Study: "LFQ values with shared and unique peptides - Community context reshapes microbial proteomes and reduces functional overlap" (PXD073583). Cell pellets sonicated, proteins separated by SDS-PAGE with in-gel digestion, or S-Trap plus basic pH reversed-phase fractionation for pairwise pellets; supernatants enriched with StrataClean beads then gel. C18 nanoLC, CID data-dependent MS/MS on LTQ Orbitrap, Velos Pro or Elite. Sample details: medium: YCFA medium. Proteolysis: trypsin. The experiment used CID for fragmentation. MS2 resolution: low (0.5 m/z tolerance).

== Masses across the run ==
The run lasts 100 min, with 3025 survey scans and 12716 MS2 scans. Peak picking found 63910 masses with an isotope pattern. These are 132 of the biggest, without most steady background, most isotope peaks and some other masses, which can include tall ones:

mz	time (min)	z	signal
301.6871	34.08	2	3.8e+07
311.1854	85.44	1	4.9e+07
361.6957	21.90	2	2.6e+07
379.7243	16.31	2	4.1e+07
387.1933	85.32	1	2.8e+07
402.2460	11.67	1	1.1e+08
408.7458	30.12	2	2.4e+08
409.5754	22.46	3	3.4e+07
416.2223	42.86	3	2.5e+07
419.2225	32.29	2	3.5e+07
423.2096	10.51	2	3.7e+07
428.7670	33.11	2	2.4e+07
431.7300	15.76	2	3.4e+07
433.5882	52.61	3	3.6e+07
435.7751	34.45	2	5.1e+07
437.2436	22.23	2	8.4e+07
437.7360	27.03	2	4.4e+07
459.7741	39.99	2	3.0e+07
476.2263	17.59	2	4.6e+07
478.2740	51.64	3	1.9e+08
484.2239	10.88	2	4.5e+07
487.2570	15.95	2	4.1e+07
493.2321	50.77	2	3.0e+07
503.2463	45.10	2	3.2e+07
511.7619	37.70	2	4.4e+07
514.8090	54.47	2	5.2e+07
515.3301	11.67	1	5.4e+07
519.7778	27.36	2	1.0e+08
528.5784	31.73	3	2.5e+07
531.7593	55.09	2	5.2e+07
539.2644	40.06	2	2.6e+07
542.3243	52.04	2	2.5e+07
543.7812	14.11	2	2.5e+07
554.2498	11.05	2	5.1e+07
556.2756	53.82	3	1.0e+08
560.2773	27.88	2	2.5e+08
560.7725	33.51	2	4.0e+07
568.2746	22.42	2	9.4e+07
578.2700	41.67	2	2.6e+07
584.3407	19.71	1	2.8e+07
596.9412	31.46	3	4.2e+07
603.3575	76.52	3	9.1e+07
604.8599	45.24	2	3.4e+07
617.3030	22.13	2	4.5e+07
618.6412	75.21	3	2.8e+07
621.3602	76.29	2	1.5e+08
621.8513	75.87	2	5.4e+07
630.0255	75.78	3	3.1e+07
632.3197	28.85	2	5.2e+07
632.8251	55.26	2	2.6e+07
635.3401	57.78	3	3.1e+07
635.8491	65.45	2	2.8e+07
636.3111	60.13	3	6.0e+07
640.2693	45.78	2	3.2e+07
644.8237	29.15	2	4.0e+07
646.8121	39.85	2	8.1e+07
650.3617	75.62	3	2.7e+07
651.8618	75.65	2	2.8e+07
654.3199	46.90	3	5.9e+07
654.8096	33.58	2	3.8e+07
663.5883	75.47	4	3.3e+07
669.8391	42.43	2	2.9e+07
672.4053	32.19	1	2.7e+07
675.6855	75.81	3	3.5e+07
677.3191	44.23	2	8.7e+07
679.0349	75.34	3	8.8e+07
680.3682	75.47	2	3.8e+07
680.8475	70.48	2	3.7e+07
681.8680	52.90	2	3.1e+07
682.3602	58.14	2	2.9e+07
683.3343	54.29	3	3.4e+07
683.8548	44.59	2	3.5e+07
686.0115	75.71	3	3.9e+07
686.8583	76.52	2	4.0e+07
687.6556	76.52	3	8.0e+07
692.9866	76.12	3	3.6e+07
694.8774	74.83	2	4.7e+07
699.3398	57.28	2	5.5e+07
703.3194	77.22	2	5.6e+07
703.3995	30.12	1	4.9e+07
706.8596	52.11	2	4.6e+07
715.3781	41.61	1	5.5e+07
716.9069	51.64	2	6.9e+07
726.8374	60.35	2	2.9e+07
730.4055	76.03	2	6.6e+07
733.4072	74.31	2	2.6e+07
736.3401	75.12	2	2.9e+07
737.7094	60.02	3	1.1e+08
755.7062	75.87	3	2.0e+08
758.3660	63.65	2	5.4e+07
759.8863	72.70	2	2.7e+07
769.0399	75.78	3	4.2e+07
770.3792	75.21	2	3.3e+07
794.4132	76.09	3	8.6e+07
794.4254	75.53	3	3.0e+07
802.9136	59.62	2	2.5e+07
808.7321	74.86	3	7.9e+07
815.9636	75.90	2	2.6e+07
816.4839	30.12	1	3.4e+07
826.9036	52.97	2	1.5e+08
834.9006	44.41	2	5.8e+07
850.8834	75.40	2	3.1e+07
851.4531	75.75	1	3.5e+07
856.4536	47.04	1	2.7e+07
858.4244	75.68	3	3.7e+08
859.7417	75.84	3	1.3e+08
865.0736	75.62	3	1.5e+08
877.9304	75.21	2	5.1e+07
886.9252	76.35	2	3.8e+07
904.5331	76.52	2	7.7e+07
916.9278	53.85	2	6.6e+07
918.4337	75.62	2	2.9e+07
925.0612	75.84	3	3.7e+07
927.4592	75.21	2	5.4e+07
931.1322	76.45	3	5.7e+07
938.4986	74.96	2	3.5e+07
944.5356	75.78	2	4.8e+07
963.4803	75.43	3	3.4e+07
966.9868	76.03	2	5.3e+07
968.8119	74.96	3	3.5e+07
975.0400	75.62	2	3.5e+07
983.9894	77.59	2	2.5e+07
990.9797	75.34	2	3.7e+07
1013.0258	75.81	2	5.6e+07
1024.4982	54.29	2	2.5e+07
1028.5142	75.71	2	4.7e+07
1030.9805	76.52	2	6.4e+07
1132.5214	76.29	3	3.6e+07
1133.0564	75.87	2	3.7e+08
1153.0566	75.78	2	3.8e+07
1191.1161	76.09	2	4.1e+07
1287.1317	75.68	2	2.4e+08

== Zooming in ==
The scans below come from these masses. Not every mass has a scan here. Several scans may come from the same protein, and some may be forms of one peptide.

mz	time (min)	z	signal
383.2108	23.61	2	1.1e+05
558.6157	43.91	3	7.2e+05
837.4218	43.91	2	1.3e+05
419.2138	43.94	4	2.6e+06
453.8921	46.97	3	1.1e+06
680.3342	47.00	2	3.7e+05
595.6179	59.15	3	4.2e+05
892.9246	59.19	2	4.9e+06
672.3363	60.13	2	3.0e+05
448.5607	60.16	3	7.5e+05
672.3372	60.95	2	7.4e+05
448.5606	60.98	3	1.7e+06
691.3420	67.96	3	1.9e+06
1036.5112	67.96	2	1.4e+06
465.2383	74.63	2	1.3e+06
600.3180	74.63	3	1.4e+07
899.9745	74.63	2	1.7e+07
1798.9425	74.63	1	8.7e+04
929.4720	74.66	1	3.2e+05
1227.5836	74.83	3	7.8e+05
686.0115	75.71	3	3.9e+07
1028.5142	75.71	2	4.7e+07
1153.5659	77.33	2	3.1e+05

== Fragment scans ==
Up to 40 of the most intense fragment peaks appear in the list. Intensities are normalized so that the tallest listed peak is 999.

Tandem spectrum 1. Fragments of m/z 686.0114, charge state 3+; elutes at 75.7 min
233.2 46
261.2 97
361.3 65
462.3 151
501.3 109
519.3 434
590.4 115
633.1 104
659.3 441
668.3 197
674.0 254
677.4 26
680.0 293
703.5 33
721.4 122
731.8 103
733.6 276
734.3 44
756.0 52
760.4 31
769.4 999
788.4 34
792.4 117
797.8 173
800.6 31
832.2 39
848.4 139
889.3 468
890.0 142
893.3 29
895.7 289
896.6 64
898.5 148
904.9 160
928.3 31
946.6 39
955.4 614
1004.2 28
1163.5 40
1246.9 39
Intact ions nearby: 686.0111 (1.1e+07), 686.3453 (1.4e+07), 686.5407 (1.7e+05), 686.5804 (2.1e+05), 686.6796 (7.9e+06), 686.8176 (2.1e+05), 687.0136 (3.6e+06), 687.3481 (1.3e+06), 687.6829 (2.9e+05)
Putative IDs: {"FIDSLSEEELTAMAGTLTK": 0.99}
From: Leucyl aminopeptidase (Aminopeptidase T) (SAMN02745229_00281, A0A1M5QEV9, Butyrivibrio fibrisolvens)
Peaks accounted for:
- 361.3: y3
- 462.3: y4
- 519.3: y5
- 590.4: y6
- 721.4: y7
- 792.4: y8
- 898.5: y17^2
- 261.2: b2
- 1163.5: b10
- 668.3: b12^2
- 733.6: b13^2
- 769.4: b14^2
- 848.4: b16^2
- 904.9: b17^2
- 501.3: y5-H2O
- 703.5: y7-H2O
- 731.8: y14-H2O^2
- 788.4: y15-H2O^2
- 659.3: b12-H2O^2
- 760.4: b14-H2O^2
- 233.2: a2
- 633.1: y12^2 or b11^2
- 797.8: b15^2 or y15^2
- 955.4: b18^2 or y18^2
- 680.0: precursor-H2O^3

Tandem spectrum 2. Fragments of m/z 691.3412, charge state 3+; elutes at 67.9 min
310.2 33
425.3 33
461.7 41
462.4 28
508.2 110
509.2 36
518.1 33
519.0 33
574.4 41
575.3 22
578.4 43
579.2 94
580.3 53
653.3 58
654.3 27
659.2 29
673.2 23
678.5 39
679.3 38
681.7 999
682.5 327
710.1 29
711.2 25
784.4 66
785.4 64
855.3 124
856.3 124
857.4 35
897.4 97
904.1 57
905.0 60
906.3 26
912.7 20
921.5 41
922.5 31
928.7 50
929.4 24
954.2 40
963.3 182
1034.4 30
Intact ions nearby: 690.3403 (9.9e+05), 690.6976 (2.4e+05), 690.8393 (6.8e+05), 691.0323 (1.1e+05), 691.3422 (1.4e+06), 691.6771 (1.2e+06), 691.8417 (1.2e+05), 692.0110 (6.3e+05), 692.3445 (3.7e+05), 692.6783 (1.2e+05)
Compared with scan 1, the neutral mass is about 15.99 Da heavier. The peaks in common include that scan's y4. Shifted by that mass, divided by the ion's charge: that scan's b16^2 to 856.3, y17^2 to 906.3.
Putative IDs: {"FIDSLSEEELTAM(ox)AGTLTK": 0.90}
From: Leucyl aminopeptidase (Aminopeptidase T) (SAMN02745229_00281, A0A1M5QEV9, Butyrivibrio fibrisolvens)
Peaks accounted for:
- 462.4: y4
- 906.3: y17^2
- 921.5: b8
- 856.3: b16^2
- 897.4: y17-H2O^2
- 963.3: y18^2 or b18^2

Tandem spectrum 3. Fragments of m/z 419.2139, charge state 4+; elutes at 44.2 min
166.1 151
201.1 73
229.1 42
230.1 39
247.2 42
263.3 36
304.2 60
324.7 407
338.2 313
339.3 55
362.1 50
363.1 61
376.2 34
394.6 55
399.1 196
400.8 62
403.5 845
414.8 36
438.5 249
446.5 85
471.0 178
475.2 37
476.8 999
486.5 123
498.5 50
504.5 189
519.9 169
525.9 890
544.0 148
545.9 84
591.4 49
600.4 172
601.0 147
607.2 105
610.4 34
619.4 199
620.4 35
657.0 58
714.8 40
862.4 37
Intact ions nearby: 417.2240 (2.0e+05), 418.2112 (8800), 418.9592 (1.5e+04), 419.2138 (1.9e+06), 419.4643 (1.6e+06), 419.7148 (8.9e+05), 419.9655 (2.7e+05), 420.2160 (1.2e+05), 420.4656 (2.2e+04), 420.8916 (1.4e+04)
Putative IDs: {"VM(ox)DILDHVKPGDYR": 0.99}
From: Leucyl aminopeptidase (Aminopeptidase T) (SAMN02745229_00281, A0A1M5QEV9, Butyrivibrio fibrisolvens)
Peaks accounted for:
- 338.2: y2
- 607.2: y5
- 304.2: y5^2
- 486.5: y8^2
- 324.7: y8^3
- 544.0: y9^2
- 363.1: y9^3
- 600.4: y10^2
- 400.8: y10^3
- 657.0: y11^2
- 438.5: y11^3
- 476.8: y12^3
- 525.9: y13^3
- 247.2: b2
- 362.1: b3
- 475.2: b4
- 446.5: b12^3
- 591.4: y10-H2O^2
- 229.1: b2-H2O
- 414.8: precursor-H2O^4

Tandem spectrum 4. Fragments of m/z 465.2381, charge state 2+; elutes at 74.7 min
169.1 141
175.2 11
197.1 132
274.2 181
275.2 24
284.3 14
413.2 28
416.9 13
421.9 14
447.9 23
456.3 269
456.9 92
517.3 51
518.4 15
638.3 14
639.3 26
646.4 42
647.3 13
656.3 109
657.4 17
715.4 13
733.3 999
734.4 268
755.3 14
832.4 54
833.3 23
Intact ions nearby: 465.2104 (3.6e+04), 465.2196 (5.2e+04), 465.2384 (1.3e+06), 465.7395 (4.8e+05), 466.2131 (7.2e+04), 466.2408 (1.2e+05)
Putative IDs: {"PVSENEVR": 0.99}
From: Leucyl aminopeptidase (Aminopeptidase T) (SAMN02745229_00281, A0A1M5QEV9, Butyrivibrio fibrisolvens)
Peaks accounted for:
- 175.2: y1
- 274.2: y2
- 517.3: y4
- 646.4: y5
- 733.3: y6
- 832.4: y7
- 197.1: b2
- 413.2: b4
- 656.3: b6
- 755.3: b7
- 715.4: y6-H2O
- 638.3: b6-H2O
- 639.3: b6-NH3
- 169.1: a2
- 456.3: precursor-H2O^2
- 518.4: y4 iso1
- 647.3: y5 iso1
- 657.4: b6 iso1
- 734.4: y6 iso1
- 833.3: y7 iso1

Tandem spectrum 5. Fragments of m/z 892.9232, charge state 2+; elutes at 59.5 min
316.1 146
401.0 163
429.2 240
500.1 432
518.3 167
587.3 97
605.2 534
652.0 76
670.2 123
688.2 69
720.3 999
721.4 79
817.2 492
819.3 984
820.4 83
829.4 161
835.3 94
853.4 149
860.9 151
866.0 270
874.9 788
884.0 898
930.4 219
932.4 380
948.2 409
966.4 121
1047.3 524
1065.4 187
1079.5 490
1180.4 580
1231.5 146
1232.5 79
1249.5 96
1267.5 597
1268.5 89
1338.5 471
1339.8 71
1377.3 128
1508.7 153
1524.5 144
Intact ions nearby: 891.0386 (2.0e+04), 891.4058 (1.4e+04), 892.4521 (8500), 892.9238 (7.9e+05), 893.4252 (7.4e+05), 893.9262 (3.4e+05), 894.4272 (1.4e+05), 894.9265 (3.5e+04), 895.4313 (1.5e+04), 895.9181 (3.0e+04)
Putative IDs: {"EM(ox)GLASTFIVDSGAENK": 0.99}
From: Leucyl aminopeptidase (Aminopeptidase T) (SAMN02745229_00281, A0A1M5QEV9, Butyrivibrio fibrisolvens)
Peaks accounted for:
- 605.2: y6
- 720.3: y7
- 819.3: y8
- 932.4: y9
- 1079.5: y10
- 1180.4: y11
- 1338.5: y13
- 670.2: y13^2
- 1508.7: y15
- 853.4: b8
- 966.4: b9
- 1065.4: b10
- 316.1: b3-H2O
- 429.2: b4-H2O
- 500.1: b5-H2O
- 688.2: b7-H2O
- 835.3: b8-H2O
- 518.3: y5 or b5
- 1249.5: b12-H2O or y12-H2O
- 1267.5: y12 or b12
- 884.0: precursor-H2O^2
- 721.4: y7 iso1
- 820.4: y8 iso1

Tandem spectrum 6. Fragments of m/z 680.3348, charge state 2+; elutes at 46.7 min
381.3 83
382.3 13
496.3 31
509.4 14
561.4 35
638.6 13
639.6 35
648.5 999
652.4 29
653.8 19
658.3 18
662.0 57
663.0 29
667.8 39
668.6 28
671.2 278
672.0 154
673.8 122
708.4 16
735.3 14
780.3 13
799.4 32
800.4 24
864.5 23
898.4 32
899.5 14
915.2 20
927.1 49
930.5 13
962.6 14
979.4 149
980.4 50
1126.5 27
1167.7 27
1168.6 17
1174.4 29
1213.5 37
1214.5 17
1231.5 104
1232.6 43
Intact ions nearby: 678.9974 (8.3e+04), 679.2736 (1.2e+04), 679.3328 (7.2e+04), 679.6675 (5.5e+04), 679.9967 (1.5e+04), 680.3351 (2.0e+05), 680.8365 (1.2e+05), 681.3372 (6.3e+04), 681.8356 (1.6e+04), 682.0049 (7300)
Putative IDs: {"KGFEVM(ox)GVDFSK": 0.99}
From: Leucyl aminopeptidase (Aminopeptidase T) (SAMN02745229_00281, A0A1M5QEV9, Butyrivibrio fibrisolvens)
Peaks accounted for:
- 381.3: y3
- 496.3: y4
- 652.4: y6
- 799.4: y7
- 898.4: y8
- 1174.4: y10
- 1231.5: y11
- 561.4: b5
- 864.5: b8
- 979.4: b9
- 1126.5: b10
- 671.2: precursor-H2O^2
- 382.3: y3 iso1
- 899.5: y8 iso1
- 980.4: b9 iso1
- 1232.6: y11 iso1

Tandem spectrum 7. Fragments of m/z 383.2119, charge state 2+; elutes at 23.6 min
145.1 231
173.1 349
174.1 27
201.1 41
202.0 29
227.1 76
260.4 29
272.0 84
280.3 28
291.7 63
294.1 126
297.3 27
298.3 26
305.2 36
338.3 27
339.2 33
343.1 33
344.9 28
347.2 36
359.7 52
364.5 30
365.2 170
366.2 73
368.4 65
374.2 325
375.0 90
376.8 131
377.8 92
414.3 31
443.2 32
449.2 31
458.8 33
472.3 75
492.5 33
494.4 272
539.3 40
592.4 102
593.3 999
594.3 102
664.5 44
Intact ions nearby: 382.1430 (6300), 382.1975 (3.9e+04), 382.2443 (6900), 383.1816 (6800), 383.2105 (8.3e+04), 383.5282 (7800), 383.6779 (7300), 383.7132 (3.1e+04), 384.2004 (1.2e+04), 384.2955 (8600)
Putative IDs: {"TAVAQ(deam)FK": 0.98}
From: Leucyl aminopeptidase (Aminopeptidase T) (SAMN02745229_00281, A0A1M5QEV9, Butyrivibrio fibrisolvens)
Peaks accounted for:
- 294.1: y2
- 494.4: y4
- 593.3: y5
- 664.5: y6
- 173.1: b2
- 272.0: b3
- 343.1: b4
- 472.3: b5
- 145.1: a2
- 374.2: precursor-H2O^2
- 594.3: y5 iso1

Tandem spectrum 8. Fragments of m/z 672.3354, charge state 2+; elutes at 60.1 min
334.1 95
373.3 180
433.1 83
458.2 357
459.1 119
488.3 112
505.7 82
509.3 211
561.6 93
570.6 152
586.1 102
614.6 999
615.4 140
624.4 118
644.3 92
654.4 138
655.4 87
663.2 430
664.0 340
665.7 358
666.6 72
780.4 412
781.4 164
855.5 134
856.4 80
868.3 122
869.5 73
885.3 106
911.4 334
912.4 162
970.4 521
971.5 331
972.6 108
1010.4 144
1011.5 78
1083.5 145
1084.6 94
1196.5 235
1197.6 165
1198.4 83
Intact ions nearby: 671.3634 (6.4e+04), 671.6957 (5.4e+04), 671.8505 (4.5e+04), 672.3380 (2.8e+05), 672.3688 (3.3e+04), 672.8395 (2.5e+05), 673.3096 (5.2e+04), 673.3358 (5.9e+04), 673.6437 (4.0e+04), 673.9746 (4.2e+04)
Putative IDs: {"GFEVMGVDFSKK": 0.99}
From: Leucyl aminopeptidase (Aminopeptidase T) (SAMN02745229_00281, A0A1M5QEV9, Butyrivibrio fibrisolvens)
Peaks accounted for:
- 509.3: y4
- 624.4: y5
- 780.4: y7
- 911.4: y8
- 1010.4: y9
- 505.7: y9^2
- 570.6: y10^2
- 334.1: b3
- 433.1: b4
- 1197.6: b11
- 663.2: precursor-H2O^2
- 781.4: y7 iso1
- 912.4: y8 iso1
- 1011.5: y9 iso1
- 1198.4: b11 iso1

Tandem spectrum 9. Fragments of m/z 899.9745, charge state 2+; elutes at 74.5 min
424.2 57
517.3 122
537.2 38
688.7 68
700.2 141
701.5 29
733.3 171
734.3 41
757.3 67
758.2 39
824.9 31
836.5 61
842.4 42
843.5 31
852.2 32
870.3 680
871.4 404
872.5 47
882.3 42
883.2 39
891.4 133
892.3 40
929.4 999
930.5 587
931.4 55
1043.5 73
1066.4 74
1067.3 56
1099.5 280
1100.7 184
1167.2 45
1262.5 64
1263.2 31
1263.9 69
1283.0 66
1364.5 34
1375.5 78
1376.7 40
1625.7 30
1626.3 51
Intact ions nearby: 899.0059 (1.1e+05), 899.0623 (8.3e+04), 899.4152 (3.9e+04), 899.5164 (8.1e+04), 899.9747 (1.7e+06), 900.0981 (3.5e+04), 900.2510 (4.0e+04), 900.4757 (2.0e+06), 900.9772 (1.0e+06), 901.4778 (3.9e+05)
Against scan 4, the neutral mass is about 869.47 Da heavier. The two peak together, so the shorter may have broken off the longer in the ion source. The peaks in common include scan 4's y4 and y6. Shifted by that mass: that scan's b2 to 1066.4 (b9 here).
Putative IDs: {"FLYLYGLPVSENEVR": 0.99}
From: Leucyl aminopeptidase (Aminopeptidase T) (SAMN02745229_00281, A0A1M5QEV9, Butyrivibrio fibrisolvens)
Peaks accounted for:
- 517.3: y4
- 733.3: y6
- 929.4: y8
- 1099.5: y10
- 1262.5: y11
- 1375.5: y12
- 424.2: b3
- 537.2: b4
- 700.2: b5
- 757.3: b6
- 870.3: b7
- 1066.4: b9
- 842.4: a7
- 734.3: y6 iso1
- 758.2: b6 iso1
- 871.4: b7 iso1
- 930.5: y8 iso1
- 1067.3: b9 iso1
- 1100.7: y10 iso1
- 1376.7: y12 iso1

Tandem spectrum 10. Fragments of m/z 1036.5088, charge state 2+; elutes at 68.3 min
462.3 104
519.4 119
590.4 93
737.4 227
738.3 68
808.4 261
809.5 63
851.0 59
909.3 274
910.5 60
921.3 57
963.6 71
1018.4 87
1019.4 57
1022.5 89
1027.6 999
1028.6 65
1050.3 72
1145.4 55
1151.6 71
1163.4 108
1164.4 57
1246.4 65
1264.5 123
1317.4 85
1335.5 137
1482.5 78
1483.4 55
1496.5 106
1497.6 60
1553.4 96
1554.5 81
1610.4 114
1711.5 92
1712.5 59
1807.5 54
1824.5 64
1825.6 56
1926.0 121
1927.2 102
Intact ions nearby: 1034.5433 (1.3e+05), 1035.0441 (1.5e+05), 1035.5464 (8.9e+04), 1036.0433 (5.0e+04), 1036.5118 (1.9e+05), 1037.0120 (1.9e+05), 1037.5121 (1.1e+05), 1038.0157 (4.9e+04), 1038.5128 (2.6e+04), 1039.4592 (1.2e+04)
Relative to scan 1, this peptide measures about 15.99 Da heavier. The peaks in common include scan 1's b10, y4, y5 and y6. Moved by the same mass: scan 1's y7 to 737.4, y8 to 808.4.
Putative IDs: {"FIDSLSEEELTAM(ox)AGTLTK": 0.99}
From: Leucyl aminopeptidase (Aminopeptidase T) (SAMN02745229_00281, A0A1M5QEV9, Butyrivibrio fibrisolvens)
Peaks accounted for:
- 462.3: y4
- 519.4: y5
- 590.4: y6
- 737.4: y7
- 808.4: y8
- 909.3: y9
- 1022.5: y10
- 1151.6: y11
- 1496.5: y14
- 921.3: b8
- 1050.3: b9
- 1163.4: b10
- 1264.5: b11
- 1335.5: b12
- 1482.5: b13
- 1553.4: b14
- 1610.4: b15
- 1711.5: b16
- 1824.5: b17
- 1926.0: b18
- 1145.4: b10-H2O
- 1246.4: b11-H2O
- 1317.4: b12-H2O
- 1027.6: precursor-H2O^2
- 738.3: y7 iso1
- 809.5: y8 iso1
- 910.5: y9 iso1
- 1164.4: b10 iso1
- 1483.4: b13 iso1
- 1497.6: y14 iso1
- 1554.5: b14 iso1
- 1712.5: b16 iso1
- 1825.6: b17 iso1
- 1927.2: b18 iso1

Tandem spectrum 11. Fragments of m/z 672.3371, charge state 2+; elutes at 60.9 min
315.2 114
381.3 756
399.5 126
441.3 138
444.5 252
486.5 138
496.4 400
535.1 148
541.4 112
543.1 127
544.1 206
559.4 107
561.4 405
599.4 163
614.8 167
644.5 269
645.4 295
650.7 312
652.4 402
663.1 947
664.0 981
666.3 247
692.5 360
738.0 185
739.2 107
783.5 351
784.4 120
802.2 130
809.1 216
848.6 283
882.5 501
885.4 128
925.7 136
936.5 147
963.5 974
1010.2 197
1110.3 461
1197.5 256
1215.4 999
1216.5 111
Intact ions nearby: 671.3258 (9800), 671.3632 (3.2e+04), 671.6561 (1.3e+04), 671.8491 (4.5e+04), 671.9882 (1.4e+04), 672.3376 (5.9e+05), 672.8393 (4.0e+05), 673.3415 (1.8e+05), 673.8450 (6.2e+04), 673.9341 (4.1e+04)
Against scan 6, this peptide measures about 16.00 Da lighter. Shared peaks include scan 6's b5, y3, y4 and y6. Moved by the same mass: scan 6's b8 to 848.6, b9 to 963.5, y7 to 783.5, y8 to 882.5, y11 to 1215.4.
Putative IDs: {"KGFEVMGVDFSK": 0.99}
From: Leucyl aminopeptidase (Aminopeptidase T) (SAMN02745229_00281, A0A1M5QEV9, Butyrivibrio fibrisolvens)
Peaks accounted for:
- 381.3: y3
- 496.4: y4
- 652.4: y6
- 783.5: y7
- 882.5: y8
- 1215.4: y11
- 561.4: b5
- 692.5: b6
- 848.6: b8
- 963.5: b9
- 1197.5: b11
- 315.2: b3-H2O
- 599.4: b11^2 or y11-H2O^2
- 663.1: precursor-H2O^2
- 784.4: y7 iso1
- 1216.5: y11 iso1

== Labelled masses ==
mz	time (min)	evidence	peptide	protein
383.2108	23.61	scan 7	TAVAQ(deam)FK	Leucyl aminopeptidase (Aminopeptidase T) (A0A1M5QEV9)
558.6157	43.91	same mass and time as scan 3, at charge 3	VM(ox)DILDHVKPGDYR	Leucyl aminopeptidase (Aminopeptidase T) (A0A1M5QEV9)
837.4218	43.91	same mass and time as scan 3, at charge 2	VM(ox)DILDHVKPGDYR	Leucyl aminopeptidase (Aminopeptidase T) (A0A1M5QEV9)
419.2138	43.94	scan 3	VM(ox)DILDHVKPGDYR	Leucyl aminopeptidase (Aminopeptidase T) (A0A1M5QEV9)
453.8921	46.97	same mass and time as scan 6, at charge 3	KGFEVM(ox)GVDFSK	Leucyl aminopeptidase (Aminopeptidase T) (A0A1M5QEV9)
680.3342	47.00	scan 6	KGFEVM(ox)GVDFSK	Leucyl aminopeptidase (Aminopeptidase T) (A0A1M5QEV9)
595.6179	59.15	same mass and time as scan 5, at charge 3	EM(ox)GLASTFIVDSGAENK	Leucyl aminopeptidase (Aminopeptidase T) (A0A1M5QEV9)
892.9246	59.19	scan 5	EM(ox)GLASTFIVDSGAENK	Leucyl aminopeptidase (Aminopeptidase T) (A0A1M5QEV9)
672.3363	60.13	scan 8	GFEVMGVDFSKK	Leucyl aminopeptidase (Aminopeptidase T) (A0A1M5QEV9)
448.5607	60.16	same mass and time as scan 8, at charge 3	GFEVMGVDFSKK	Leucyl aminopeptidase (Aminopeptidase T) (A0A1M5QEV9)
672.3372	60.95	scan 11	KGFEVMGVDFSK	Leucyl aminopeptidase (Aminopeptidase T) (A0A1M5QEV9)
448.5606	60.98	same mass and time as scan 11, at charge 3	KGFEVMGVDFSK	Leucyl aminopeptidase (Aminopeptidase T) (A0A1M5QEV9)
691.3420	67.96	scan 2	FIDSLSEEELTAM(ox)AGTLTK	Leucyl aminopeptidase (Aminopeptidase T) (A0A1M5QEV9)
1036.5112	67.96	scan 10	FIDSLSEEELTAM(ox)AGTLTK	Leucyl aminopeptidase (Aminopeptidase T) (A0A1M5QEV9)
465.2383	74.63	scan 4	PVSENEVR	Leucyl aminopeptidase (Aminopeptidase T) (A0A1M5QEV9)
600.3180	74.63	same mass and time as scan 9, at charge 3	FLYLYGLPVSENEVR	Leucyl aminopeptidase (Aminopeptidase T) (A0A1M5QEV9)
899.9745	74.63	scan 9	FLYLYGLPVSENEVR	Leucyl aminopeptidase (Aminopeptidase T) (A0A1M5QEV9)
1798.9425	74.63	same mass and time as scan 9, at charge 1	FLYLYGLPVSENEVR	Leucyl aminopeptidase (Aminopeptidase T) (A0A1M5QEV9)
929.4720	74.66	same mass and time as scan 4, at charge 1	PVSENEVR	Leucyl aminopeptidase (Aminopeptidase T) (A0A1M5QEV9)
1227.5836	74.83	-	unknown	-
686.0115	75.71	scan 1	FIDSLSEEELTAMAGTLTK	Leucyl aminopeptidase (Aminopeptidase T) (A0A1M5QEV9)
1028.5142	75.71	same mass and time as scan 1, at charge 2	FIDSLSEEELTAMAGTLTK	Leucyl aminopeptidase (Aminopeptidase T) (A0A1M5QEV9)
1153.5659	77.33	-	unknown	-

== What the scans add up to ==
- Scans 1, 2, 3, 4, 5, 6, 7, 8, 9, 10 and 11: 8 peptides of Leucyl aminopeptidase (Aminopeptidase T) (SAMN02745229_00281, A0A1M5QEV9, Butyrivibrio fibrisolvens). These scans cover residues 177-205, 209-227, 231-243 and 260-283 of its 666 residues.